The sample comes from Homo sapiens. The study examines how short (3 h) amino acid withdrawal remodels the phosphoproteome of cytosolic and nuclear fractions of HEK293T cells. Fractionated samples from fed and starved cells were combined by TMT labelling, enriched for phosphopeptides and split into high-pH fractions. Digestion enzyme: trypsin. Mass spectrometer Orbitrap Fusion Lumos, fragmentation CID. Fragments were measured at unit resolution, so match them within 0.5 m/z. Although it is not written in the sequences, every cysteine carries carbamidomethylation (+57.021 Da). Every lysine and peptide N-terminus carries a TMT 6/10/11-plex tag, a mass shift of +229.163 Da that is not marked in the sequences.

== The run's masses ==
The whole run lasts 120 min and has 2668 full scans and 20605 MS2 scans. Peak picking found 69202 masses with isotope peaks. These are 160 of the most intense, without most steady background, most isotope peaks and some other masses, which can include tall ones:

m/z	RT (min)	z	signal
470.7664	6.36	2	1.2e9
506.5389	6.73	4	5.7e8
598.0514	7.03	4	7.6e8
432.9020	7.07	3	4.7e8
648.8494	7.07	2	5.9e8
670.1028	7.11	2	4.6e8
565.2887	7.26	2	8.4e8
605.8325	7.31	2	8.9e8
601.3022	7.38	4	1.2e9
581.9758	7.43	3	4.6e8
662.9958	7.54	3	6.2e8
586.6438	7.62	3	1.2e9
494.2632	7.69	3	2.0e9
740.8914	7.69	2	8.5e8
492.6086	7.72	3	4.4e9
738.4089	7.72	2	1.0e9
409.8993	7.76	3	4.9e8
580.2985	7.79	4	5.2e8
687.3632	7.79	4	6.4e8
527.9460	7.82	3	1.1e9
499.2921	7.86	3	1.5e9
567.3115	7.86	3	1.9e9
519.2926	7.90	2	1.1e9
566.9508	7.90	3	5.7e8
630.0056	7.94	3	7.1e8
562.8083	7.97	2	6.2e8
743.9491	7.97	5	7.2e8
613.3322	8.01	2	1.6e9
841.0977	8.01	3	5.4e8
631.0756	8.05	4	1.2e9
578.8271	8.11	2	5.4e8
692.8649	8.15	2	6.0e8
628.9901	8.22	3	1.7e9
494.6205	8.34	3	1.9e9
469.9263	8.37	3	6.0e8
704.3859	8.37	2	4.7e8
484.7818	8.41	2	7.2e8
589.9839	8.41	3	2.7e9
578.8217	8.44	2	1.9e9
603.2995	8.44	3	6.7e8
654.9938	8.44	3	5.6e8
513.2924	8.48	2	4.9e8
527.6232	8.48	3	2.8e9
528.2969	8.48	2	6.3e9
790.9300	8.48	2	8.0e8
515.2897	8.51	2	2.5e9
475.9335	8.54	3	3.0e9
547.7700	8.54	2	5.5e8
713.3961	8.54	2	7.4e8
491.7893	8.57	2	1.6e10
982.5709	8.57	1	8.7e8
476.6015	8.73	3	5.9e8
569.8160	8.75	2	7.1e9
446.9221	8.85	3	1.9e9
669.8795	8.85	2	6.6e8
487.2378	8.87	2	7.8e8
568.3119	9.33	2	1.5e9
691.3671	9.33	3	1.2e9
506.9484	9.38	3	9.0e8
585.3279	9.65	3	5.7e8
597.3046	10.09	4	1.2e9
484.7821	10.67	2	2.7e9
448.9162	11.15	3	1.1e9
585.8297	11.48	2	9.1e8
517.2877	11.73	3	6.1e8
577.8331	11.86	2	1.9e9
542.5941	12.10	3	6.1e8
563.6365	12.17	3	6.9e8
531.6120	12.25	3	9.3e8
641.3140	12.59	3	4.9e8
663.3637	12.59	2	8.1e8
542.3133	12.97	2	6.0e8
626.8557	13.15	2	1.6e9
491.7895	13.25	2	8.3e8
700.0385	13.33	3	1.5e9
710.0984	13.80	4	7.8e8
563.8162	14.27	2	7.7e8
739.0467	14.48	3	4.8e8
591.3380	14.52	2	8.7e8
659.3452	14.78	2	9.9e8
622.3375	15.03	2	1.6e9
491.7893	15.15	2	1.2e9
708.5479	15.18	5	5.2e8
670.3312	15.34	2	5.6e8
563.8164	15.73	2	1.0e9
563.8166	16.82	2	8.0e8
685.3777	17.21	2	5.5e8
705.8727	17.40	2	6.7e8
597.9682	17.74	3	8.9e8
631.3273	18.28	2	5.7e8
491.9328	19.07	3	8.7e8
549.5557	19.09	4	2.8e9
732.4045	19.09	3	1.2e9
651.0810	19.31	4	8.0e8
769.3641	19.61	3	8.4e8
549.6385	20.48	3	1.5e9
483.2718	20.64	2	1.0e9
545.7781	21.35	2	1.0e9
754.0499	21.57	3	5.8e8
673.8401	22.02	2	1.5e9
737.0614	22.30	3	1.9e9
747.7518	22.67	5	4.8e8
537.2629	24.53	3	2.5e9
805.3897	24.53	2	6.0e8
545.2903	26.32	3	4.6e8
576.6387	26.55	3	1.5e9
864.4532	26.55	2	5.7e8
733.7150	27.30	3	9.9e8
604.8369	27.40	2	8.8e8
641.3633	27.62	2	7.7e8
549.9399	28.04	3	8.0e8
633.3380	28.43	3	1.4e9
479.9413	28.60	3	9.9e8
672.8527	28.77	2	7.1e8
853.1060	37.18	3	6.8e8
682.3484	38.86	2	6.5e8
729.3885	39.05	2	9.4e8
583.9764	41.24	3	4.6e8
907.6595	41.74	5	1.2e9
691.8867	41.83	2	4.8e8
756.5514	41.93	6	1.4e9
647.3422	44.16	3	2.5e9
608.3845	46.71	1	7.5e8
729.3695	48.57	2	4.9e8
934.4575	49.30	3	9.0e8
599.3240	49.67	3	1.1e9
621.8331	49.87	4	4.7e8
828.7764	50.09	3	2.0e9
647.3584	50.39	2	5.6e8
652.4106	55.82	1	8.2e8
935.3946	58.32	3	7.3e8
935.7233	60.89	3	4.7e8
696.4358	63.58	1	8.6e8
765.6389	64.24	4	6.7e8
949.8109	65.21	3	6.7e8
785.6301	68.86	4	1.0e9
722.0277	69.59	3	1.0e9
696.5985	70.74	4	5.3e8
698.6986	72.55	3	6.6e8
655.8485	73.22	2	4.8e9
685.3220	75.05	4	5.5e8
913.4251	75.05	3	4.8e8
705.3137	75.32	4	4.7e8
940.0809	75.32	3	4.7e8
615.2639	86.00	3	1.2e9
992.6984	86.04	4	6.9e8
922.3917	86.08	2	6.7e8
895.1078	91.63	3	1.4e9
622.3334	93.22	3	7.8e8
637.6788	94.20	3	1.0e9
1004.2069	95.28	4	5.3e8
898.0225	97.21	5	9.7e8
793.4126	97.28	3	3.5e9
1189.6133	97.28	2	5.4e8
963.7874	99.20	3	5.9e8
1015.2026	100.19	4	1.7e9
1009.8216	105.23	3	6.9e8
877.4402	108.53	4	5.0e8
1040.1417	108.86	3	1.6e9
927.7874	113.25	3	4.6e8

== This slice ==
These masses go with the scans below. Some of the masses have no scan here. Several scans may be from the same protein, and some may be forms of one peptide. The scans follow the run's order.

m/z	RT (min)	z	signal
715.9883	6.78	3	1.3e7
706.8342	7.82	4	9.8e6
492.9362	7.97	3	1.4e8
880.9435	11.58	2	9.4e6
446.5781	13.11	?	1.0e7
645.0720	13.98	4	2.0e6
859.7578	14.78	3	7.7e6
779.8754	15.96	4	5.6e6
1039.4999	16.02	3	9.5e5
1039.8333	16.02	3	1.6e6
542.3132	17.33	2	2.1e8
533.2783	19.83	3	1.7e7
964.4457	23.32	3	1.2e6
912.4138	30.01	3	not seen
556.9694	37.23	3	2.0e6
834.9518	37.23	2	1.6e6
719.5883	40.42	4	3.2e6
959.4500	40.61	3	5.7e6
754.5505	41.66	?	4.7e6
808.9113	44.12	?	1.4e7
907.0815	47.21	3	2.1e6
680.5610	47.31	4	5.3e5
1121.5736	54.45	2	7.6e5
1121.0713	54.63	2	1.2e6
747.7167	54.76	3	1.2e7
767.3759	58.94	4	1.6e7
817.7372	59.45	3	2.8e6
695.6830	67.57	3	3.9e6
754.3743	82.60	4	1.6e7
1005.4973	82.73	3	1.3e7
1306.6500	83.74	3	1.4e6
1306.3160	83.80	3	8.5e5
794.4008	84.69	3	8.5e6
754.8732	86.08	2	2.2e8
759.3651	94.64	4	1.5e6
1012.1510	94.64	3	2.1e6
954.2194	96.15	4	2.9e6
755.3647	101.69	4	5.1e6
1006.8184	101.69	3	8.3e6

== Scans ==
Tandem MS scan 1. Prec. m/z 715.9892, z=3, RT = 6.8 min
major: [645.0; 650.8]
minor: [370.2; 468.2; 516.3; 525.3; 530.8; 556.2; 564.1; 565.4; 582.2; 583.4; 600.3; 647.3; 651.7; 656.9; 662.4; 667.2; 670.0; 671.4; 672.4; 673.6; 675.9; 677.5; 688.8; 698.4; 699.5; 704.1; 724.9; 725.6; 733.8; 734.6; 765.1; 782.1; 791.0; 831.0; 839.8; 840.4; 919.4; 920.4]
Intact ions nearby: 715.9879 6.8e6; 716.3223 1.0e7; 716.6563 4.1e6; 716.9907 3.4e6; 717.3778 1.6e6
Assignment: AS(ph)PDSRHS(ph)PATISSSTR (confidence 0.60) / ASPDS(ph)RHS(ph)PATISSSTR (confidence 0.10) / AS(ph)PDSRHSPATISS(ph)STR (confidence 0.05) / AS(ph)PDSRHSPATISSS(ph)TR (confidence 0.05) / anything else (confidence 0.20)
The peaks do not settle the modification site.
Protein: T-box transcription factor TBX3 (TBX3, O15119), if the peptide is right
Labelled peaks, taking the likeliest candidate: b2-H3PO4 = 370.2, b2 = 468.2, b7++ = 530.8, b3 or b8-H3PO4++ = 565.4, b4-H3PO4 = 582.2, b4-H3PO4 isotope = 583.4, y6 = 650.8, y6 isotope = 651.7, b10++ = 698.4, y13++ = 733.8, y15-H3PO4++ = 791.0, y9 = 919.4, y9 isotope = 920.4

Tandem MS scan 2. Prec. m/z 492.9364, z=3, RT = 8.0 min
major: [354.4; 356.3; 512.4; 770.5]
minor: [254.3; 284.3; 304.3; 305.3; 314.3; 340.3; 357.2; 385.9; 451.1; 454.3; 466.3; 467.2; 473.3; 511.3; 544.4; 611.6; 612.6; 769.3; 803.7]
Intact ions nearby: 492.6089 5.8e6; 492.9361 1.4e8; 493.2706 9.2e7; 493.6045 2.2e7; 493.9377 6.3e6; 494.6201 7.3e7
Assignment: AVLGHLLAMS(ph)R (confidence 0.30) / anything else (confidence 0.70)
Protein: Fanconi anemia group C protein (FANCC, Q00597), if the peptide is right
Labelled peaks: b5++ = 354.4, y6++ = 385.9, y7++ = 454.3, y3 = 473.3, y4 = 544.4, y6 = 770.5

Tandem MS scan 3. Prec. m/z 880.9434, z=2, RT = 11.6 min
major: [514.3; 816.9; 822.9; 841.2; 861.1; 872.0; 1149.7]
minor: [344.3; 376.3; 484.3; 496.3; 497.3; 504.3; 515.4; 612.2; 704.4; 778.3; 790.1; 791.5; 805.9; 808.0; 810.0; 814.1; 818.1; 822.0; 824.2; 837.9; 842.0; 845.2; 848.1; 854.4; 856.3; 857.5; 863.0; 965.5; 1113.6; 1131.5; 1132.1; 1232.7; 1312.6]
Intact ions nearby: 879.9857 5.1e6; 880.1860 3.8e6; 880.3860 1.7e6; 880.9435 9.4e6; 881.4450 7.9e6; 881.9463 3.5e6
Assignment: NST(ph)PSSSSSLQK (confidence 0.70) / NS(ph)TPSSSSSLQK (confidence 0.20)
The peaks do not settle the modification site.
Protein: Sentrin-specific protease 1 (SENP1, Q9P0U3)
Labelled peaks, taking the likeliest candidate: b1 = 344.3, y1 = 376.3, y2 = 504.3, b3-H3PO4 = 514.3, b3-H3PO4 isotope = 515.4, b3 = 612.2, y4 = 704.4, b5-H2O = 778.3, y5 = 791.5, prec-H2O++ = 872.0, y7 = 965.5, y9 = 1149.7, y10-H3PO4 = 1232.7, y10-H2O = 1312.6

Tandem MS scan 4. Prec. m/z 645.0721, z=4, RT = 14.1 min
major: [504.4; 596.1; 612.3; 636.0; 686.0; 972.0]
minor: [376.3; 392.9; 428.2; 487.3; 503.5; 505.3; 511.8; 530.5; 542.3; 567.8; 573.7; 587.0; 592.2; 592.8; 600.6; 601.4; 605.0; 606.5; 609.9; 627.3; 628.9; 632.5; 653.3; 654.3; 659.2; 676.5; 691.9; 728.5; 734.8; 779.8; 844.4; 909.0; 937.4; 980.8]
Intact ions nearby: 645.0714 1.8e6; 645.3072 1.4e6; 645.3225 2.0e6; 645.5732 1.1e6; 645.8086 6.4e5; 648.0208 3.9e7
Assignment: KNSSTDQGS(ph)DEEGSLQK (confidence 0.35) / KNSS(ph)TDQGSDEEGSLQK (confidence 0.25) / KNSST(ph)DQGSDEEGSLQK (confidence 0.20) / KNS(ph)STDQGSDEEGSLQK (confidence 0.15)
The peaks do not settle the modification site.
Protein: General transcription factor 3C polypeptide 1 (GTF3C1, Q12789)
Labelled peaks, taking the likeliest candidate: y1 = 376.3, y2-NH3 = 487.3, y2 = 504.4, y2 isotope = 505.3, y8++ = 567.8, b11++ = 844.4, b12++ = 909.0, b13++ = 937.4, b14-H2O++ = 972.0, b14++ = 980.8

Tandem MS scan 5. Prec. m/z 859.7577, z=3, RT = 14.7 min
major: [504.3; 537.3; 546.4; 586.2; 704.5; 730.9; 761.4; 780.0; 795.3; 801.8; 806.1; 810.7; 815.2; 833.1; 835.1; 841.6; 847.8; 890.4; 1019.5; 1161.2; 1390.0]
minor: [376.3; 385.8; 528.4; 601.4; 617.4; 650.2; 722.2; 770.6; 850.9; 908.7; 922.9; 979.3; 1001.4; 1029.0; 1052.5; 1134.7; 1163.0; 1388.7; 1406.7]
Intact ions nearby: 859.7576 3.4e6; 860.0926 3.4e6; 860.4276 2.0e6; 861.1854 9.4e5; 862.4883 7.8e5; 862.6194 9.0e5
Assignment: KNS(ph)STDQGSDEEGSLQK (confidence 0.75) / KNSS(ph)TDQGSDEEGSLQK (confidence 0.15) / KNSST(ph)DQGSDEEGSLQK (confidence 0.10)
The peaks do not settle the modification site.
Protein: General transcription factor 3C polypeptide 1 (GTF3C1, Q12789)
Labelled peaks, taking the likeliest candidate: y1 = 376.3, b3-H3PO4++ = 385.8, y2 = 504.3, b6-H3PO4++ = 537.3, b6++ = 586.2, b7-H3PO4++ = 601.4, y3 = 617.4, b7++ = 650.2, y4 = 704.5, b9++ = 722.2, b10-H3PO4++ = 730.9, y5 or y12++ = 761.4, b10++ = 780.0, b11-H3PO4++ = 795.3, y6 or y15-H3PO4++ = 890.4, b12++ = 908.7, y7 = 1019.5, b16-H3PO4++ = 1052.5, y8 = 1134.7, y11-H2O = 1388.7, y11 = 1406.7

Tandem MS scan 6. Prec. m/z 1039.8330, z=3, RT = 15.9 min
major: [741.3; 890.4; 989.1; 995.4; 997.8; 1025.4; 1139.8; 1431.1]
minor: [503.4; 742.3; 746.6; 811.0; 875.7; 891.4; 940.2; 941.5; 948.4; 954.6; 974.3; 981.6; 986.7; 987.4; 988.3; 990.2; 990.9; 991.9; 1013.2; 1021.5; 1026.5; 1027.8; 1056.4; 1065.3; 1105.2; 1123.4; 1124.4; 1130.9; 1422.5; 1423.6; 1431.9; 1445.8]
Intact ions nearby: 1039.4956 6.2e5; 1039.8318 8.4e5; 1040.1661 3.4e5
Assignment: GMKDDKEEEEDGTGS(ph)PQLNNR as its M+1 isotope (confidence 0.95)
Protein: Beta-arrestin-1 (ARRB1, P49407)
Labelled peaks: b5++ = 503.4, y6 = 741.3, y6 isotope = 742.3, b7++ = 746.6, b8++ = 811.0, b9++ = 875.7, b4 = 890.4, b4 isotope = 891.4, b10++ = 940.2, b20+++ = 981.6, b5-H2O = 987.4, b11++ = 997.8, y10-H3PO4 = 1025.4, y10-H3PO4 isotope = 1026.5, y16++ = 1056.4, y17-H3PO4++ = 1065.3, b14++ or y17-H2O++ = 1105.2, y10 = 1123.4, y10 isotope = 1124.4, b15-H3PO4++ = 1139.8, b20-H3PO4++ = 1422.5

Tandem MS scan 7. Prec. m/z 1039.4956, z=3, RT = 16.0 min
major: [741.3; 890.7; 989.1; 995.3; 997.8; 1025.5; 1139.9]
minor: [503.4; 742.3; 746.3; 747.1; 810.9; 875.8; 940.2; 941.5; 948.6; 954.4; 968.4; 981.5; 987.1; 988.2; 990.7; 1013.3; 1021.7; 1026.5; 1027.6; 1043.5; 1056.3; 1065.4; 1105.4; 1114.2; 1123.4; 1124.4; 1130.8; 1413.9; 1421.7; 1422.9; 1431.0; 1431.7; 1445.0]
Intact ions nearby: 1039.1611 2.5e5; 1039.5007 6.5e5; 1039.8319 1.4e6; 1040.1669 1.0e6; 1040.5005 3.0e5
Assignment: GMKDDKEEEEDGTGS(ph)PQLNNR (confidence 0.90) / GMKDDKEEEEDGT(ph)GSPQLNNR (confidence 0.05)
The peaks do not settle the modification site.
Protein: Beta-arrestin-1 (ARRB1, P49407)
Labelled peaks, taking the likeliest candidate: b5++ = 503.4, y6 = 741.3, y6 isotope = 742.3, b7++ = 746.3, b8++ = 810.9, b9++ = 875.8, b4 = 890.7, b10++ = 940.2, y9-H3PO4 = 968.4, b20+++ = 981.5, b11++ = 997.8, y10-H3PO4 = 1025.5, y10-H3PO4 isotope = 1026.5, y16++ = 1056.3, y17-H3PO4++ = 1065.4, y17++ = 1114.2, y10 = 1123.4, y10 isotope = 1124.4, b15-H3PO4++ = 1139.9, b20-H3PO4++ = 1422.9

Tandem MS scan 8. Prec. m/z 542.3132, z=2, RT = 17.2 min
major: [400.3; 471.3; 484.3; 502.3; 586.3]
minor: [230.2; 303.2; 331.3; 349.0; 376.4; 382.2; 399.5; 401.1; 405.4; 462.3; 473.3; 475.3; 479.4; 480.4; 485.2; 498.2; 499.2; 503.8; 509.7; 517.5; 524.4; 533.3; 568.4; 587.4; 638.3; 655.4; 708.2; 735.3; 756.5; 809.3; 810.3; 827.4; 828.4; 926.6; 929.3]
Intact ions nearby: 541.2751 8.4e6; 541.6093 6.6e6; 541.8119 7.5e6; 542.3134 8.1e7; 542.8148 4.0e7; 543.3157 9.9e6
Assignment: GNPSRAPR (confidence 0.25) / anything else (confidence 0.75)
Protein: E3 ubiquitin-protein ligase NEURL1 (NEURL1, O76050), if the peptide is right
Labelled peaks: y7++ = 399.5, b3 = 498.2, prec-H2O++ = 533.3, y5 = 586.3, y5 isotope = 587.4

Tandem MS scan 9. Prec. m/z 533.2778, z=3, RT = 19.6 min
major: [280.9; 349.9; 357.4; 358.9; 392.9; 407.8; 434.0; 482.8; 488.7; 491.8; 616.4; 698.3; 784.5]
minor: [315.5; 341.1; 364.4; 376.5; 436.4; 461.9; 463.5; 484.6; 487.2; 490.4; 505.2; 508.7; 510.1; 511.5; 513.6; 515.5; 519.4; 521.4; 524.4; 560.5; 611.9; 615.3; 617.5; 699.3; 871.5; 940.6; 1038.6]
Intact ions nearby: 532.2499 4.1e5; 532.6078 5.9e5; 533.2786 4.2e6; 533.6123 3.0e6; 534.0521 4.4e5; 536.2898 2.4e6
Assignment: SGLEPASS(ph)PSK (confidence 0.98)
Protein: Nuclear receptor corepressor 2 (NCOR2, Q9Y618)
Labelled peaks: y3++ = 280.9, y4-H3PO4++ = 315.5, b5++ = 357.4, y5-H3PO4++ = 358.9, y4++ = 364.4, y1 = 376.5, b6++ = 392.9, y5++ = 407.8, b7++ = 436.4, y2 = 463.5, y7-H2O++ = 482.8, b3 = 487.2, y7++ = 491.8, b9-H3PO4++ = 519.4, y3 = 560.5, b10++ = 611.9, b4 = 616.4, b4 isotope = 617.5, b6 = 784.5, b7 = 871.5, b8-H3PO4 = 940.6, b8 = 1038.6

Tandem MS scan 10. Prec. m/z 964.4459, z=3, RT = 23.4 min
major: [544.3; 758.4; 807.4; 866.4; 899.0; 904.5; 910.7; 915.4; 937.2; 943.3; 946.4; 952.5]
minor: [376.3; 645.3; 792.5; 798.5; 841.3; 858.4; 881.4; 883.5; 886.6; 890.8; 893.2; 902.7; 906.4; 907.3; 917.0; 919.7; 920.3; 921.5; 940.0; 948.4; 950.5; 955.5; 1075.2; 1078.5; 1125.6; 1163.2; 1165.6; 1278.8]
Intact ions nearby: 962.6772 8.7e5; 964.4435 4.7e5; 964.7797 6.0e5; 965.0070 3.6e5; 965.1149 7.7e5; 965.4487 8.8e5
Assignment: RAS(ph)WASENGETDAEGTQM(ox)TPAK (confidence 0.65) / RASWAS(ph)ENGETDAEGTQM(ox)TPAK (confidence 0.15) / RASWASENGET(ph)DAEGTQM(ox)TPAK (confidence 0.10)
The peaks do not settle the modification site.
Protein: General transcription factor 3C polypeptide 1 (GTF3C1, Q12789)
Labelled peaks, taking the likeliest candidate: y1 = 376.3, y3 = 544.3, y4 = 645.3, b12-H3PO4++ = 758.4, y5 = 792.5, b12-H2O++ = 798.5, b12++ = 807.4, y14++ = 841.3, b14-H3PO4++ = 858.4, b5 = 881.4, y6 = 920.3, b6-H2O = 950.5, b18-H3PO4++ = 1075.2, y8 = 1078.5, b19-H3PO4++ or y19-H2O++ = 1125.6, b19-H2O++ = 1165.6, y10 = 1278.8

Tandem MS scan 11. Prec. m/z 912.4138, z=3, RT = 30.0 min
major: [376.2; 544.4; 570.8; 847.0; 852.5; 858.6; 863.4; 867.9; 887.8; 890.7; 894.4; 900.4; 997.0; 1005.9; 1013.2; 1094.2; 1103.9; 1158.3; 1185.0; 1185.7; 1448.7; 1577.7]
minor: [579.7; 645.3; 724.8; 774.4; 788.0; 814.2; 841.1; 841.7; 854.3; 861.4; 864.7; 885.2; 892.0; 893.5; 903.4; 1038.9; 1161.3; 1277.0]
Assignment: ASWASENGETDAEGTQM(ox)T(ph)PAK (confidence 0.90)
Protein: General transcription factor 3C polypeptide 1 (GTF3C1, Q12789)
Labelled peaks: y1 = 376.2, y3 = 544.4, b4 = 645.3, b12++ = 724.8, y5-H3PO4 = 774.4, y12++ = 788.0, y13++ = 852.5, y5-H2O = 854.3, b6 = 861.4, y17-H3PO4++ or b17-H2O++ = 997.0, b17++ = 1005.9, y8 = 1158.3, b12 = 1448.7, b13 = 1577.7

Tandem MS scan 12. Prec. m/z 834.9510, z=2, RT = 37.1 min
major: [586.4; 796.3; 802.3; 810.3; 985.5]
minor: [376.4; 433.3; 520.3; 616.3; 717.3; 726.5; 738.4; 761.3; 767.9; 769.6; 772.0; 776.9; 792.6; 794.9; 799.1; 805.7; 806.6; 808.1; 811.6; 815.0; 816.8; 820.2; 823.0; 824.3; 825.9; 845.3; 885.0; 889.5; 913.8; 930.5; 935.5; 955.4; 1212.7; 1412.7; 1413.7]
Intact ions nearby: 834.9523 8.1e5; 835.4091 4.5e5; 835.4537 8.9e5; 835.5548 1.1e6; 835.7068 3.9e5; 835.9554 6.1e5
Assignment: EGSITQGT(ph)PLK (confidence 0.99)
Protein: Nuclear receptor corepressor 2 (NCOR2, Q9Y618)
Labelled peaks: y1 = 376.4, y3 = 586.4, b4 = 616.3, b5 = 717.3, y5-H3PO4 = 726.5, y5 = 824.3, prec-H2O++ = 825.9, b6 = 845.3, y6-NH3 = 935.5, y7-H3PO4 = 955.4, b8-H3PO4 = 985.5, y10-H3PO4 = 1212.7

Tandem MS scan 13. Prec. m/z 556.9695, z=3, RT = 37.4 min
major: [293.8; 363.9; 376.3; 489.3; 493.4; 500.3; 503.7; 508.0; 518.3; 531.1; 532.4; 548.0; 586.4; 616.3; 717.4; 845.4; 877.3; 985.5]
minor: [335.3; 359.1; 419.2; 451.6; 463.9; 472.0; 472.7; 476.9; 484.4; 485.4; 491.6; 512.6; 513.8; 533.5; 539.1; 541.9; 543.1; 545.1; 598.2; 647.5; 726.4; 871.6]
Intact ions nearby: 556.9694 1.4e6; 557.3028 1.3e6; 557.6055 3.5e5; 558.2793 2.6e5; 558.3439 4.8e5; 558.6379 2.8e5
Same neutral mass as scan 12, at another charge and at about the same time. Recurring here: scan 12's b4, b5, b6, y1 and y3.
Assignment: EGSITQGT(ph)PLK (confidence 0.99)
Protein: Nuclear receptor corepressor 2 (NCOR2, Q9Y618)
Labelled peaks: y3++ = 293.8, y4-H3PO4++ = 335.3, b1 or b5++ = 359.1, y5-H3PO4++ = 363.9, y1 = 376.3, b7++ = 451.6, y6++ = 476.9, y2 = 489.3, b8-H3PO4++ = 493.4, y7-H2O++ = 518.3, b9-H3PO4++ = 541.9, y3 = 586.4, b4 = 616.3, b5 = 717.4, y5-H3PO4 = 726.4, b6 = 845.4, b8-H3PO4 = 985.5

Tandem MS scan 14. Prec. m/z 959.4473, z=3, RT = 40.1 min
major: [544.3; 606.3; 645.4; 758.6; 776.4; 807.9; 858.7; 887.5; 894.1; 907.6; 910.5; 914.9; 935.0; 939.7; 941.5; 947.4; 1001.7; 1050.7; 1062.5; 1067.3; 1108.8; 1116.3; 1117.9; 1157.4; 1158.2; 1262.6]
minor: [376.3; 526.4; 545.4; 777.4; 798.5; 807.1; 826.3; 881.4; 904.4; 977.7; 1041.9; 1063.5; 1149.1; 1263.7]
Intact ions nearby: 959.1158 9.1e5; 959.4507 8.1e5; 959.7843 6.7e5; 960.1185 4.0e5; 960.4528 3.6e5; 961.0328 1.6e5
Assignment: RAS(ph)WASENGETDAEGTQMTPAK as its M+1 isotope (confidence 0.60) / RASWAS(ph)ENGETDAEGTQMTPAK as its M+1 isotope (confidence 0.15) / RASWAS(ph)EN(deam)GETDAEGTQMTPAK (confidence 0.05) / anything else (confidence 0.20)
Protein: General transcription factor 3C polypeptide 1 (GTF3C1, Q12789)
Labelled peaks, taking the likeliest candidate: y1 = 376.3, y3-H2O or b3-H3PO4 = 526.4, y3 = 544.3, y3 isotope = 545.4, b3-H2O or b8++ = 606.3, y4 = 645.4, b12-H3PO4++ = 758.6, y5 = 776.4, y5 isotope = 777.4, b12-H2O++ = 798.5, b12++ = 807.1, b14-H3PO4++ = 858.7, b5 = 881.4, y6 = 904.4, b14++ = 907.6, b17-H3PO4++ = 1001.7, b17-NH3++ or b17-H2O++ = 1041.9, b17++ = 1050.7, y8 = 1062.5, y8 isotope = 1063.5, b18-H3PO4++ = 1067.3, b18++ = 1116.3, b19-H2O++ = 1157.4, y10 = 1262.6, y10 isotope = 1263.7

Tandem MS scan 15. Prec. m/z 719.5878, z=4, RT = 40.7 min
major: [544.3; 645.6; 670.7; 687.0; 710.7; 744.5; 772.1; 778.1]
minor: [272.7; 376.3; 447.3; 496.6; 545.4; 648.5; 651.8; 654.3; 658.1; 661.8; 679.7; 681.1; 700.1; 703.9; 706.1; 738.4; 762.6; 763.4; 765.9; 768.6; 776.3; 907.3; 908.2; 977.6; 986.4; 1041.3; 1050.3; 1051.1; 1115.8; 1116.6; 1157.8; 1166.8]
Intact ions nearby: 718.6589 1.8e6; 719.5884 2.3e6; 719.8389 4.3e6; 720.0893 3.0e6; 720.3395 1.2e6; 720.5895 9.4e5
Assignment: RASWASENGET(ph)DAEGTQMTPAK (confidence 0.40) / RASWAS(ph)ENGETDAEGTQMTPAK (confidence 0.20) / RAS(ph)WASENGETDAEGTQMTPAK (confidence 0.20) / RASWASENGETDAEGT(ph)QMTPAK (confidence 0.10)
The peaks do not settle the modification site.
Protein: General transcription factor 3C polypeptide 1 (GTF3C1, Q12789)
Labelled peaks, taking the likeliest candidate: b3++ or y3++ = 272.7, y1 = 376.3, y2 = 447.3, y3 or b3 = 544.3, y4 = 645.6, y5 = 776.3, b14++ = 907.3, b16-H2O++ = 977.6, b16++ = 986.4, b17-H2O++ = 1041.3, b17++ = 1050.3, b18++ = 1115.8, y19++ or b19++ = 1166.8

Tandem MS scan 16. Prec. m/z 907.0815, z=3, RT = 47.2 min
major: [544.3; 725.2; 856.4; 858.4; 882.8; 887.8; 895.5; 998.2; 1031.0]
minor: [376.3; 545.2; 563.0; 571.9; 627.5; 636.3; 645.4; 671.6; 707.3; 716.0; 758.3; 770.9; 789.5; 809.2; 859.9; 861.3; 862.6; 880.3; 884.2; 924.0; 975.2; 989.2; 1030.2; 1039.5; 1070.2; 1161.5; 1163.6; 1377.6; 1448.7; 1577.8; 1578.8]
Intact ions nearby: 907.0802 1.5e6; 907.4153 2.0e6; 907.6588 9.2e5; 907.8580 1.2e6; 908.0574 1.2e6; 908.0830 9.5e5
Relative to scan 11, the neutral mass is about 16.00 Da lighter. The peaks in common include scan 11's b4, b12, b13, y1 and y3. Moved by the same mass, divided by the ion's charge: that scan's b17++ to 998.2.
Assignment: ASWASENGETDAEGTQMT(ph)PAK (confidence 0.99)
Protein: General transcription factor 3C polypeptide 1 (GTF3C1, Q12789)
Labelled peaks: y1 = 376.3, y3 = 544.3, y3 isotope = 545.2, y8++ = 571.9, y9++ = 636.3, b4 = 645.4, y10++ = 671.6, y4-H2O = 707.3, b12-H2O++ = 716.0, b12++ or y4 = 725.2, y5-H3PO4 = 758.3, y12-H2O++ = 770.9, b13++ = 789.5, y5 = 856.4, b15-H2O++ or b15-NH3++ = 859.9, y17-H3PO4++ or b17-H2O++ = 989.2, b17++ = 998.2, b18-H3PO4++ = 1039.5, b9 = 1161.5, b20-H2O++ = 1163.6, b11 = 1377.6, b12 = 1448.7, b13 = 1577.8, b13 isotope = 1578.8

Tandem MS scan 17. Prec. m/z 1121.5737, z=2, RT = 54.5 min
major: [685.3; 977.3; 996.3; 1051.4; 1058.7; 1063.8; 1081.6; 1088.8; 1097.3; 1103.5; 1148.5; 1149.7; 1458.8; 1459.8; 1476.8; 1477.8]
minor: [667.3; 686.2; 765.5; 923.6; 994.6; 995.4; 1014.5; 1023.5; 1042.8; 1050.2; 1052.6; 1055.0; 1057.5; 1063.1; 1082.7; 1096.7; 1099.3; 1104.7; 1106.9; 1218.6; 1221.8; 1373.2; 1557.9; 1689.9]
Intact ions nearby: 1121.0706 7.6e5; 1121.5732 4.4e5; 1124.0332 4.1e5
Assignment: RS(ph)PDAVASPGAPAPAPAPFR as its M+1 isotope (confidence 0.70) / RSPDAVAS(ph)PGAPAPAPAPFR as its M+1 isotope (confidence 0.20)
The peaks do not settle the modification site.
Protein: Homeobox protein unc-4 homolog (UNCX, A6NJT0)
Labelled peaks, taking the likeliest candidate: b4-H3PO4 = 667.3, b4 = 765.5, y9 = 923.6, y10 = 994.6, b8-H3PO4 = 995.4, y11 = 1051.4, y12 = 1148.5, b10-H3PO4 = 1149.7, y13-NH3 = 1218.6, y16-H2O or a13 = 1458.8, y16 = 1476.8

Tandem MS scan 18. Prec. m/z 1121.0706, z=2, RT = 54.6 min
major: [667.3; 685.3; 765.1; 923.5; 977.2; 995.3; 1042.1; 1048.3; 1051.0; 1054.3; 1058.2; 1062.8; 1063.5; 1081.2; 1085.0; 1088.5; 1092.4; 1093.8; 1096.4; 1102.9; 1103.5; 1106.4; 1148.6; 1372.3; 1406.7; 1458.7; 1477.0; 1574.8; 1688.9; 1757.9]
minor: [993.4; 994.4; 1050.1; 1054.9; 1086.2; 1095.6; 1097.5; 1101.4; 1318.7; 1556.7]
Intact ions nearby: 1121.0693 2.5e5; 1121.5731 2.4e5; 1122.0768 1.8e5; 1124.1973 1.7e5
Assignment: RSPDAVAS(ph)PGAPAPAPAPFR (confidence 0.45) / RS(ph)PDAVASPGAPAPAPAPFR (confidence 0.45)
The peaks do not settle the modification site.
Protein: Homeobox protein unc-4 homolog (UNCX, A6NJT0)
Labelled peaks, taking the likeliest candidate: b4-H2O = 667.3, b4 = 685.3, y9 = 923.5, y10 = 994.4, b8-H3PO4 = 995.3, b9-H3PO4 = 1092.4, y12 = 1148.6, b11 = 1318.7, y16-H3PO4 = 1458.7, y16 or b15-H3PO4 = 1556.7, y19-H3PO4 = 1757.9

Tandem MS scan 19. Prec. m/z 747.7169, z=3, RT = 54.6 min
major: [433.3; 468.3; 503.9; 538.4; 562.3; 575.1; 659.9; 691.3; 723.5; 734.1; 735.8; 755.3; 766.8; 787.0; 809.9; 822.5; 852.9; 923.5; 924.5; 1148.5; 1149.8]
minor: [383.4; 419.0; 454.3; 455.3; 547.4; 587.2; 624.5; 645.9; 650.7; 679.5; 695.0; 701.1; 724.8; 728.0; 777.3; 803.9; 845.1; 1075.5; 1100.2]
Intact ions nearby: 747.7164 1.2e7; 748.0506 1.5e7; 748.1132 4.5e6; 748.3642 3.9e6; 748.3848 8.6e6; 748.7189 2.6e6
Assignment: RS(ph)PDAVASPGAPAPAPAPFR (confidence 0.95) / RSPDAVAS(ph)PGAPAPAPAPFR (confidence 0.05)
The peaks do not settle the modification site.
Protein: Homeobox protein unc-4 homolog (UNCX, A6NJT0)
Labelled peaks, taking the likeliest candidate: b4++ = 383.4, b6++ = 468.3, b7++ = 503.9, y12++ = 575.1, y5 = 587.2, b10++ = 624.5, b11-H2O++ = 650.7, b11++ = 659.9, b13-H3PO4++ or y15-NH3++ = 695.0, y7 = 755.3, y18++ = 845.1, y9 = 923.5, y9 isotope = 924.5, b8-H2O = 1075.5, y12 = 1148.5

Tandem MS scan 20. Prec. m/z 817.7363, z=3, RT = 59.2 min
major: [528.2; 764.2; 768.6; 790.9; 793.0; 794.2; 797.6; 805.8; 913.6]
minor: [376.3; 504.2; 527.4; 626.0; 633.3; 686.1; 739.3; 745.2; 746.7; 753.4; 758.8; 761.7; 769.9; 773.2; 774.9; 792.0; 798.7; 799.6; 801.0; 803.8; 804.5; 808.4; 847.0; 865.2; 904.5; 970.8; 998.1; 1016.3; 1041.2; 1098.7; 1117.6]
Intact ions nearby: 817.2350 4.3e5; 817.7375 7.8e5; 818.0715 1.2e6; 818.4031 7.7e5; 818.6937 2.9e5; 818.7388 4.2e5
Assignment: SQT(ph)PSPSTLNIDHMEQK (confidence 0.65) / S(ph)QTPSPSTLNIDHMEQK (confidence 0.25) / SQTPS(ph)PSTLNIDHMEQK (confidence 0.05)
The peaks do not settle the modification site.
Protein: Ral GTPase-activating protein subunit alpha-1 (RALGAPA1, Q6GYQ0)
Labelled peaks, taking the likeliest candidate: y1 = 376.3, y2 = 504.2, b3-H3PO4 = 528.2, b3 = 626.0, y3 = 633.3, y4 = 764.2, y11++ = 773.2, y13++ = 865.2, y14-H2O++ = 904.5, y14++ = 913.6, y6 = 1016.3

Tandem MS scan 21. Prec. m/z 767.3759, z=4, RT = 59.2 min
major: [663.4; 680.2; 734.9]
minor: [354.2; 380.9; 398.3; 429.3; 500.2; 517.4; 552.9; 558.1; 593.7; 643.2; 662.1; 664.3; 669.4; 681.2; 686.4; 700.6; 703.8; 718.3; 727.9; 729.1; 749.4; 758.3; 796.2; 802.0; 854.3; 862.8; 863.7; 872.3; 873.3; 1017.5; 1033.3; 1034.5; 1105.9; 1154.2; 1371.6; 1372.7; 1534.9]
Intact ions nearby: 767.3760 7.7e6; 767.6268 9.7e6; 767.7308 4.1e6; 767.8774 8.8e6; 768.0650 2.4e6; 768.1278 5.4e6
Assignment: PAPPAPPPPQNLQPESDAPQQPGSS(ph)PR (confidence 0.70) / PAPPAPPPPQNLQPESDAPQQPGS(ph)SPR (confidence 0.20)
The peaks do not settle the modification site.
Protein: Nuclear receptor corepressor 2 (NCOR2, Q9Y618)
Labelled peaks, taking the likeliest candidate: b2 = 398.3, y9++ = 517.4, y10++ = 552.9, y6-H2O = 662.1, b5 = 663.4, b5 isotope = 664.3, y13-H3PO4++ = 669.4, y6 = 680.2, y6 isotope = 681.2, y13++ = 718.3, y14-NH3++ or y14-H2O++ = 758.3, b15-H2O++ or b15-NH3++ = 872.3, b18++ = 1017.5, y9 = 1033.3, y20++ = 1105.9, y21++ = 1154.2, b13 = 1534.9

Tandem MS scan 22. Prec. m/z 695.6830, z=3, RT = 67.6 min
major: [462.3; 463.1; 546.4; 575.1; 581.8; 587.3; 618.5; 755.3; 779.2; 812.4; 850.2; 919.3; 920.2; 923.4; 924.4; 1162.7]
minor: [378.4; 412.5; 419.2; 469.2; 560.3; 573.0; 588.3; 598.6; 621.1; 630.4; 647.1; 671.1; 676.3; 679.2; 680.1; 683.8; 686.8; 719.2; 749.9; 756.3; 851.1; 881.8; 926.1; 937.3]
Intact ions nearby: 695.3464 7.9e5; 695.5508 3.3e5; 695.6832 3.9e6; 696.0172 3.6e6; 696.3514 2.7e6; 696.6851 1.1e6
Against scan 19, the neutral mass is about 156.10 Da lighter. Shared peaks include scan 19's y5, y7, y9 and y12++. Moved by the same mass, divided by the ion's charge: that scan's b10++ to 546.4 (b9++ here), b11++ to 581.8 (b10++ here).
Assignment: S(ph)PDAVASPGAPAPAPAPFR (confidence 0.90)
Protein: Homeobox protein unc-4 homolog (UNCX, A6NJT0)
Labelled peaks: y7++ = 378.4, y3 = 419.2, y9++ = 462.3, b9++ = 546.4, y12++ = 575.1, b10++ = 581.8, y5 = 587.3, y5 isotope = 588.3, y13++ = 618.5, b11++ = 630.4, b4 = 680.1, b14++ = 749.9, y7 = 755.3, y7 isotope = 756.3, b5 = 779.2, b6 = 850.2, b6 isotope = 851.1, b7-H2O = 919.3, b7-H2O isotope = 920.2, y9 = 923.4, y9 isotope = 924.4, b7 = 937.3

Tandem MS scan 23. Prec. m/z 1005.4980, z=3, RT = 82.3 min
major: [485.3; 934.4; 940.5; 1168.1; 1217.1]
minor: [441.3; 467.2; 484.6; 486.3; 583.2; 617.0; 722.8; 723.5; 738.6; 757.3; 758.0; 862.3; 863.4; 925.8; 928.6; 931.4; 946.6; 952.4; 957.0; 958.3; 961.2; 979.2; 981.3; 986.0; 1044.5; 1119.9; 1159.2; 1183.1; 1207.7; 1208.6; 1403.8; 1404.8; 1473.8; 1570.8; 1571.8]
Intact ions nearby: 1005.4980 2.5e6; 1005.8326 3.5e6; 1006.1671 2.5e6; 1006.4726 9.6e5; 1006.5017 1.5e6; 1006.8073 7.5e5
Assignment: ATT(ph)PPNQGRPDS(ph)PVYANLQELK (confidence 0.60) / AT(ph)TPPNQGRPDS(ph)PVYANLQELK (confidence 0.30)
The peaks do not settle the modification site.
Protein: Rho GTPase-activating protein 12 (ARHGAP12, Q8IWW6)
Labelled peaks, taking the likeliest candidate: b3-H3PO4 = 485.3, b3-H3PO4 isotope = 486.3, b3 = 583.2, b11++ = 722.8, b12-H3PO4++ = 757.3, y14-H2O++ = 961.2, b15++ = 986.0, y7 = 1044.5, y17++ = 1119.9, y18-H2O++ = 1159.2, y18++ = 1168.1, y8 = 1207.7, y8 isotope = 1208.6, y19++ = 1217.1, y10 = 1403.8, y10 isotope = 1404.8, y11 = 1570.8

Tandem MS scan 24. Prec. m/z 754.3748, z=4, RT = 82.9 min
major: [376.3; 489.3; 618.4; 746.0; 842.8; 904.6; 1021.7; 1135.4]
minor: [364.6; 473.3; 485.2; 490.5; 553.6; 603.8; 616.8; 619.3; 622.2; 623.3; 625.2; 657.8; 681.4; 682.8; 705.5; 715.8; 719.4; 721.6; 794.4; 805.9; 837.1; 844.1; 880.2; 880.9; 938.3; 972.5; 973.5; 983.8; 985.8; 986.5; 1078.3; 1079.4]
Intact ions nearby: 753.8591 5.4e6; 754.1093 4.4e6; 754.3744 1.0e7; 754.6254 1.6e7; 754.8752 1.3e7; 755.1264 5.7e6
Assignment: ATT(ph)PPNQGRPDS(ph)PVYANLQELK (confidence 0.75) / AT(ph)TPPNQGRPDS(ph)PVYANLQELK (confidence 0.20)
The peaks do not settle the modification site.
Protein: Rho GTPase-activating protein 12 (ARHGAP12, Q8IWW6)
Labelled peaks, taking the likeliest candidate: y1 = 376.3, b3-H3PO4 = 485.2, y2 = 489.3, y2 isotope = 490.5, b9++ or b10-H3PO4++ = 616.8, y3 = 618.4, y3 isotope = 619.3, y12-H3PO4++ = 794.4, b14++ = 904.6, b16-H3PO4++ = 972.5, b15++ = 985.8, b16++ = 1021.7, b17++ = 1078.3, b18++ = 1135.4

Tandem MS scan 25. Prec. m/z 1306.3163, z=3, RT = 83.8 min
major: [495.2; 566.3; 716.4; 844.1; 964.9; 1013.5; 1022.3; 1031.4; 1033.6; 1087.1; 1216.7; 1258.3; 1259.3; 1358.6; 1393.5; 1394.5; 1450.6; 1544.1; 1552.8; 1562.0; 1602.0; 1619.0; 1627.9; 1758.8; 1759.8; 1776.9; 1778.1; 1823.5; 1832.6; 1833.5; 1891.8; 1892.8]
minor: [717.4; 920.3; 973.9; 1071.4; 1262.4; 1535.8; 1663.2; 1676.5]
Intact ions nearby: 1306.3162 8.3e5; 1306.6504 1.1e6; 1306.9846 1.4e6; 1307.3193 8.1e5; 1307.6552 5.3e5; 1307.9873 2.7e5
Assignment: GAHAPQELPQAKGS(ph)DDELFLGGSNQDSVQGLGR (confidence 0.80) / GAHAPQELPQAKGSDDELFLGGS(ph)NQDSVQGLGR (confidence 0.05)
The peaks do not settle the modification site.
Protein: Hypermethylated in cancer 2 protein (HIC2, Q96JB3)
Labelled peaks, taking the likeliest candidate: b3 = 495.2, b4 = 566.3, y7 = 716.4, y7 isotope = 717.4, b12++ or b19+++ = 844.1, b15-H3PO4++ = 964.9, b15++ = 1013.5, b16-H3PO4++ = 1022.3, b8 = 1033.6, b16++ = 1071.4, b19-H3PO4++ = 1216.7, y24++ = 1394.5, b25++ = 1544.1, y28++ = 1627.9, y29++ = 1676.5, b29++ or y17-H2O = 1758.8, y17 = 1776.9, b30-H2O++ = 1778.1, y18 = 1891.8, y18 isotope = 1892.8

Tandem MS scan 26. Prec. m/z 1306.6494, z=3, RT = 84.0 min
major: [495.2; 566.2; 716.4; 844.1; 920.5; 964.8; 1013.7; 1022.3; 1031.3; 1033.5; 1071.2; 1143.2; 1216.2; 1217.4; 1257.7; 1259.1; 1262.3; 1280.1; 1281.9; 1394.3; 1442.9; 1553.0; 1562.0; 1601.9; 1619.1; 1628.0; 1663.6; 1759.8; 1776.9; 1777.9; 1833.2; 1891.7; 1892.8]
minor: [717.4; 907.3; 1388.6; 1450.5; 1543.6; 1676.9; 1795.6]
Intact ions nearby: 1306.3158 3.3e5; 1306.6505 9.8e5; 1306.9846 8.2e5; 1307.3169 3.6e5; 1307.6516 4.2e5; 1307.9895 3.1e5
Assignment: GAHAPQELPQAKGS(ph)DDELFLGGSNQDSVQGLGR as its M+1 isotope (confidence 0.70) / GAHAPQELPQAKGS(ph)DDELFLGGSN(deam)QDSVQGLGR (confidence 0.10) / GAHAPQELPQAKGS(ph)DDELFLGGSNQ(deam)DSVQGLGR (confidence 0.05) / anything else (confidence 0.15)
The extra dalton could be deamidation or an isotope peak.
Protein: Hypermethylated in cancer 2 protein (HIC2, Q96JB3)
Labelled peaks, taking the likeliest candidate: b3 = 495.2, b4 = 566.2, y7 = 716.4, y7 isotope = 717.4, b12++ or b19+++ = 844.1, b14-H3PO4++ = 907.3, b7 = 920.5, b15-H3PO4++ = 964.8, b15++ = 1013.7, b16-H3PO4++ = 1022.3, b8 = 1033.5, b16++ = 1071.2, b18-H3PO4++ = 1143.2, y24++ = 1394.3, y25++ = 1442.9, y26-H3PO4++ = 1450.5, b25++ = 1543.6, y28-H2O++ or y28-NH3++ = 1619.1, y28++ = 1628.0, y17-NH3 = 1759.8, y17 = 1776.9, y17 isotope = 1777.9, y18 = 1891.7, y18 isotope = 1892.8

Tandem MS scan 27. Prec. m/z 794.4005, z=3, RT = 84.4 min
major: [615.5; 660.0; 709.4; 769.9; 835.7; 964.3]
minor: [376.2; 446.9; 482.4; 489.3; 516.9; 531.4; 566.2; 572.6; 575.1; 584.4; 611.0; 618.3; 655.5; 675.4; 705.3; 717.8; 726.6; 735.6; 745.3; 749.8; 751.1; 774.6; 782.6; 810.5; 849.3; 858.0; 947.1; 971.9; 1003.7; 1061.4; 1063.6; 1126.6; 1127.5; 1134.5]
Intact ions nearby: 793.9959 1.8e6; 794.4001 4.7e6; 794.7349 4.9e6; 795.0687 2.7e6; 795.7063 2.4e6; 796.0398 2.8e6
Assignment: VAALAAS(ph)PASVAVDSGSELNSR (confidence 0.95)
Protein: T-box transcription factor TBX3 (TBX3, O15119)
Labelled peaks: y3 = 376.2, b8-H3PO4++ = 446.9, y4 = 489.3, b9++ = 531.4, b4 = 584.4, b12-H3PO4++ = 611.0, b11-H2O++ = 615.5, y5 = 618.3, b5 = 655.5, b12++ = 660.0, y6 = 705.3, b13++ = 709.4, b14-H3PO4++ = 717.8, b6 = 726.6, y7-NH3 or y15++ = 745.3, b15++ = 810.5, y8 = 849.3, y9 = 964.3, b19++ = 1003.7, y10 = 1063.6, y11 = 1134.5

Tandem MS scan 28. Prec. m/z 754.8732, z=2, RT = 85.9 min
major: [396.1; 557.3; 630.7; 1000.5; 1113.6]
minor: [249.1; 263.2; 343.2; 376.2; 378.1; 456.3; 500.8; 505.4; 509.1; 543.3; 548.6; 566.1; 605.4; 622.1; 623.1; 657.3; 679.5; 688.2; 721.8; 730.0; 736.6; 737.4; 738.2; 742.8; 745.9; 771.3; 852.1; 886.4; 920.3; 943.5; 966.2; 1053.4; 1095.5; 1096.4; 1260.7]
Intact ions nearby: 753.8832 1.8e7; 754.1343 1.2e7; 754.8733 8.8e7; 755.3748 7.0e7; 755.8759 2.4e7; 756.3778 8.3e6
Assignment: none found

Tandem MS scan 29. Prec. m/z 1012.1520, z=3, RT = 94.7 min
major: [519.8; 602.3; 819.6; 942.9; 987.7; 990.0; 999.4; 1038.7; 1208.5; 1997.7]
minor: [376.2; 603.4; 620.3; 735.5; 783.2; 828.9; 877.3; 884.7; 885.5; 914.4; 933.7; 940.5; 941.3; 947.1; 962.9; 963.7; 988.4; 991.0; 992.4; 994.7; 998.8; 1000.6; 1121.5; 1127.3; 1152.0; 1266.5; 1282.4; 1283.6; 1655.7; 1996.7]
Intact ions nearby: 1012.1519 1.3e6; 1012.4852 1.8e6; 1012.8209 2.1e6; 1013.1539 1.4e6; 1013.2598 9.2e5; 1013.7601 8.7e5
Assignment: DASVFQDESNM(ox)SVLDIPSAT(ph)PEK (confidence 0.95) / DASVFQDESNM(ox)SVLDIPS(ph)ATPEK (confidence 0.05)
The peaks do not settle the modification site.
Protein: Transcription initiation factor TFIID subunit 1 (TAF1, P21675)
Labelled peaks, taking the likeliest candidate: y1 = 376.2, y7++ = 519.8, y3 = 602.3, y3 isotope = 603.4, b11++ = 735.5, y4 or y12++ = 783.2, b13-H2O++ = 819.6, b6 = 877.3, b14++ = 884.7, y14++ = 914.4, y7-H3PO4 = 940.5, b15++ = 942.9, b16-H2O++ = 990.0, b7 = 992.4, b16++ = 999.4, b17-H2O++ = 1038.7, b8 = 1121.5, b9 = 1208.5, b13 = 1655.7

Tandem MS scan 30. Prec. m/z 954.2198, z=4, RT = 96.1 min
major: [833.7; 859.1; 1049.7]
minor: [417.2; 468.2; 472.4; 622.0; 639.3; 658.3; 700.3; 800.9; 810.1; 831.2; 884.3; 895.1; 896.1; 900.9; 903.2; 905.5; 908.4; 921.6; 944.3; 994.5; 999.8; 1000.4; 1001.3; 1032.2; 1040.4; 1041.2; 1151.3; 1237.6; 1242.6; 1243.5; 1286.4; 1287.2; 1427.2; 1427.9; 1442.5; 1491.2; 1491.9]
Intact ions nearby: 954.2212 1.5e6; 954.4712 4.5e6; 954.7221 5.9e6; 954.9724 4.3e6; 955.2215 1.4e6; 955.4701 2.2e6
Assignment: GSVPSPS(ph)PRPQALDATQVPS(ph)PLPLAQPST(ph)PPVR (confidence 0.30) / GSVPS(ph)PSPRPQALDATQVPS(ph)PLPLAQPST(ph)PPVR (confidence 0.25) / GSVPSPS(ph)PRPQALDATQVPS(ph)PLPLAQPS(ph)TPPVR (confidence 0.10) / GSVPS(ph)PSPRPQALDATQVPS(ph)PLPLAQPS(ph)TPPVR (confidence 0.10) / anything else (confidence 0.25)
The peaks do not settle the modification site.
Protein: Mediator of RNA polymerase II transcription subunit 26 (MED26, O95402), if the peptide is right
Labelled peaks, taking the likeliest candidate: y7++ = 417.2, y4 = 468.2, y11++ = 622.0, b5-H2O = 639.3, b11++ = 700.3, b14-H3PO4++ = 800.9, y15-H3PO4++ = 810.1, y7 = 833.7, y15++ = 859.1, y16++ = 908.4, b18++ = 1049.7, b22-H3PO4++ = 1237.6, y11 = 1242.6, y11 isotope = 1243.5, b25++ = 1427.2, b26-H3PO4++ = 1442.5

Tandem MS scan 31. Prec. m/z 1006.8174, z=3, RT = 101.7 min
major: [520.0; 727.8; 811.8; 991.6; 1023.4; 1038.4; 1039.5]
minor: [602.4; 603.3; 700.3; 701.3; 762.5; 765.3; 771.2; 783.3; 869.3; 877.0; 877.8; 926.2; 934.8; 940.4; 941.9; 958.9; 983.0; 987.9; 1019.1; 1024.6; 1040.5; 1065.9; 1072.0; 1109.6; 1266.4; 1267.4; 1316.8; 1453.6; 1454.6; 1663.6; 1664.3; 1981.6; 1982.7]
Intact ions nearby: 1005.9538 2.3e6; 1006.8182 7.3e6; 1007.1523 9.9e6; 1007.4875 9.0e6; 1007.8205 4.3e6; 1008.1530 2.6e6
Against scan 29, the neutral mass is about 16.00 Da lighter. The peaks in common include scan 29's y7++. Moved by the same mass, divided by the ion's charge: scan 29's b11++ to 727.8, b14++ to 877.0, b15++ to 934.8.
Assignment: DASVFQDESNMSVLDIPSAT(ph)PEK (confidence 0.85) / anything else (confidence 0.15)
Protein: Transcription initiation factor TFIID subunit 1 (TAF1, P21675)
Labelled peaks: y7++ = 520.0, y3 or b4 = 602.4, b11++ = 727.8, y4-H2O = 765.3, b12++ = 771.2, b13-H2O++ = 811.8, b14++ = 877.0, b15++ = 934.8, y7 = 1038.4, b19-H2O++ = 1109.6, y9 = 1266.4, b11 = 1453.6, b11 isotope = 1454.6

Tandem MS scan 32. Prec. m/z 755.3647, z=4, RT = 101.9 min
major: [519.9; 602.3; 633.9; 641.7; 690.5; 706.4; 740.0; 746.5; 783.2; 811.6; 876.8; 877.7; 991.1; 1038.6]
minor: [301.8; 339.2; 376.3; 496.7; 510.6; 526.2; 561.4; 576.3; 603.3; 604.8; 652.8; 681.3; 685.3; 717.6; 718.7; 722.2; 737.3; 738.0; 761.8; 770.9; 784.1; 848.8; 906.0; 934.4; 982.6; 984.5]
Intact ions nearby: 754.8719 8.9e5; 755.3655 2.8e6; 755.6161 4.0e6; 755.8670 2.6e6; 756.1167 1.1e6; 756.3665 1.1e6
The same neutral mass as scan 31, at another charge and at about the same time. Shared peaks include scan 31's b12++, b14++, b15++, y7 and y7++.
Assignment: DASVFQDESNMSVLDIPSAT(ph)PEK (confidence 0.90) / DASVFQDESNMSVLDIPS(ph)ATPEK (confidence 0.05)
The peaks do not settle the modification site.
Protein: Transcription initiation factor TFIID subunit 1 (TAF1, P21675)
Labelled peaks, taking the likeliest candidate: y3++ or b4++ = 301.8, y1 = 376.3, y7++ = 519.9, y8++ = 576.3, y3 or b4 = 602.3, y9++ = 633.9, y4-H3PO4 = 685.3, y10++ = 690.5, y11++ = 740.0, b12-H2O++ = 761.8, b12++ = 770.9, y4 or y12++ = 783.2, b13-H2O++ = 811.6, y13++ = 848.8, b14++ = 876.8, y14++ = 906.0, b15++ = 934.4, b16++ = 991.1, y7 = 1038.6

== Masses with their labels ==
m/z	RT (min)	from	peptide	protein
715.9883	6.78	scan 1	AS(ph)PDSRHS(ph)PATISSSTR (uncertain)	TBX3, if the peptide is right
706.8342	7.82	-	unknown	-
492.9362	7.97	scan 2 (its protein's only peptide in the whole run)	AVLGHLLAMS(ph)R (only a guess)	FANCC, if the peptide is right (rests on one peptide)
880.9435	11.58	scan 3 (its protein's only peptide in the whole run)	NST(ph)PSSSSSLQK (site uncertain)	SENP1 (rests on one peptide)
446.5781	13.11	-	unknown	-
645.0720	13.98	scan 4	KNSSTDQGS(ph)DEEGSLQK (site uncertain)	GTF3C1
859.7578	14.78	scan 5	KNS(ph)STDQGSDEEGSLQK (site uncertain)	GTF3C1
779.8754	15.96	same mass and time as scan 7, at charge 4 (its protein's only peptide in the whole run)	GMKDDKEEEEDGTGS(ph)PQLNNR (site uncertain)	ARRB1 (rests on one peptide)
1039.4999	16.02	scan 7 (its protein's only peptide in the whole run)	GMKDDKEEEEDGTGS(ph)PQLNNR (site uncertain)	ARRB1 (rests on one peptide)
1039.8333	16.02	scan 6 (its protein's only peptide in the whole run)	GMKDDKEEEEDGTGS(ph)PQLNNR as its M+1 isotope	ARRB1 (rests on one peptide)
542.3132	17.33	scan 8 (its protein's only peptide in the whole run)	GNPSRAPR (only a guess)	NEURL1, if the peptide is right (rests on one peptide)
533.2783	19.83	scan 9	SGLEPASS(ph)PSK	NCOR2
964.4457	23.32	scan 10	RAS(ph)WASENGETDAEGTQM(ox)TPAK (site uncertain)	GTF3C1
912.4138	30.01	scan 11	ASWASENGETDAEGTQM(ox)T(ph)PAK	GTF3C1
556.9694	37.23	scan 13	EGSITQGT(ph)PLK	NCOR2
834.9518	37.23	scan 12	EGSITQGT(ph)PLK	NCOR2
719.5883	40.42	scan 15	RASWASENGET(ph)DAEGTQMTPAK (site uncertain)	GTF3C1
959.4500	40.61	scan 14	RAS(ph)WASENGETDAEGTQMTPAK as its M+1 isotope (modification uncertain)	GTF3C1
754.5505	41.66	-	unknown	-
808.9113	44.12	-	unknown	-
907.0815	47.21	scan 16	ASWASENGETDAEGTQMT(ph)PAK	GTF3C1
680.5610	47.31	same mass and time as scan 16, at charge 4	ASWASENGETDAEGTQMT(ph)PAK	GTF3C1
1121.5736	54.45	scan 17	RS(ph)PDAVASPGAPAPAPAPFR as its M+1 isotope (site uncertain)	UNCX
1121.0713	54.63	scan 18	RSPDAVAS(ph)PGAPAPAPAPFR (site uncertain)	UNCX
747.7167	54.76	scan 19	RS(ph)PDAVASPGAPAPAPAPFR (site uncertain)	UNCX
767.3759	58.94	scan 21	PAPPAPPPPQNLQPESDAPQQPGSS(ph)PR (site uncertain)	NCOR2
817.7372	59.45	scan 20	SQT(ph)PSPSTLNIDHMEQK (site uncertain)	RALGAPA1
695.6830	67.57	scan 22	S(ph)PDAVASPGAPAPAPAPFR	UNCX
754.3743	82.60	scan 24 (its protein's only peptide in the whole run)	ATT(ph)PPNQGRPDS(ph)PVYANLQELK (site uncertain)	ARHGAP12 (rests on one peptide)
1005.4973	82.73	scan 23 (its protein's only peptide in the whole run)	ATT(ph)PPNQGRPDS(ph)PVYANLQELK (site uncertain)	ARHGAP12 (rests on one peptide)
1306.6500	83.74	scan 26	GAHAPQELPQAKGS(ph)DDELFLGGSNQDSVQGLGR as its M+1 isotope (uncertain)	HIC2
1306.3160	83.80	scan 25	GAHAPQELPQAKGS(ph)DDELFLGGSNQDSVQGLGR (site uncertain)	HIC2
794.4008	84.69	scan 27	VAALAAS(ph)PASVAVDSGSELNSR	TBX3
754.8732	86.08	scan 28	unknown	-
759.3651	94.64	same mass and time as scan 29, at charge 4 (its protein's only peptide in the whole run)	DASVFQDESNM(ox)SVLDIPSAT(ph)PEK (site uncertain)	TAF1 (rests on one peptide)
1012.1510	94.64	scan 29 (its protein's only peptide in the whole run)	DASVFQDESNM(ox)SVLDIPSAT(ph)PEK (site uncertain)	TAF1 (rests on one peptide)
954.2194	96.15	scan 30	GSVPSPS(ph)PRPQALDATQVPS(ph)PLPLAQPST(ph)PPVR (only a guess)	MED26, if the peptide is right
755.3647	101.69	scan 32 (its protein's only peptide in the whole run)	DASVFQDESNMSVLDIPSAT(ph)PEK (site uncertain)	TAF1 (rests on one peptide)
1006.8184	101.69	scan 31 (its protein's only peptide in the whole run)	DASVFQDESNMSVLDIPSAT(ph)PEK	TAF1 (rests on one peptide)

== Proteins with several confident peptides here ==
- Scans 4, 5, 10, 11, 14, 15 and 16: 3 peptides of General transcription factor 3C polypeptide 1 (GTF3C1, Q12789). These scans cover residues 1060-1076 and 1863-1884 of its 2109 residues.
- Scans 9, 12, 13 and 21: 3 peptides of Nuclear receptor corepressor 2 (NCOR2, Q9Y618). These scans cover residues 994-1020, 1448-1458 and 1964-1974 of its 2514 residues.
- Scans 17, 18, 19 and 22: 2 peptides of Homeobox protein unc-4 homolog (UNCX, A6NJT0). These scans cover residues 442-461 of its 531 residues.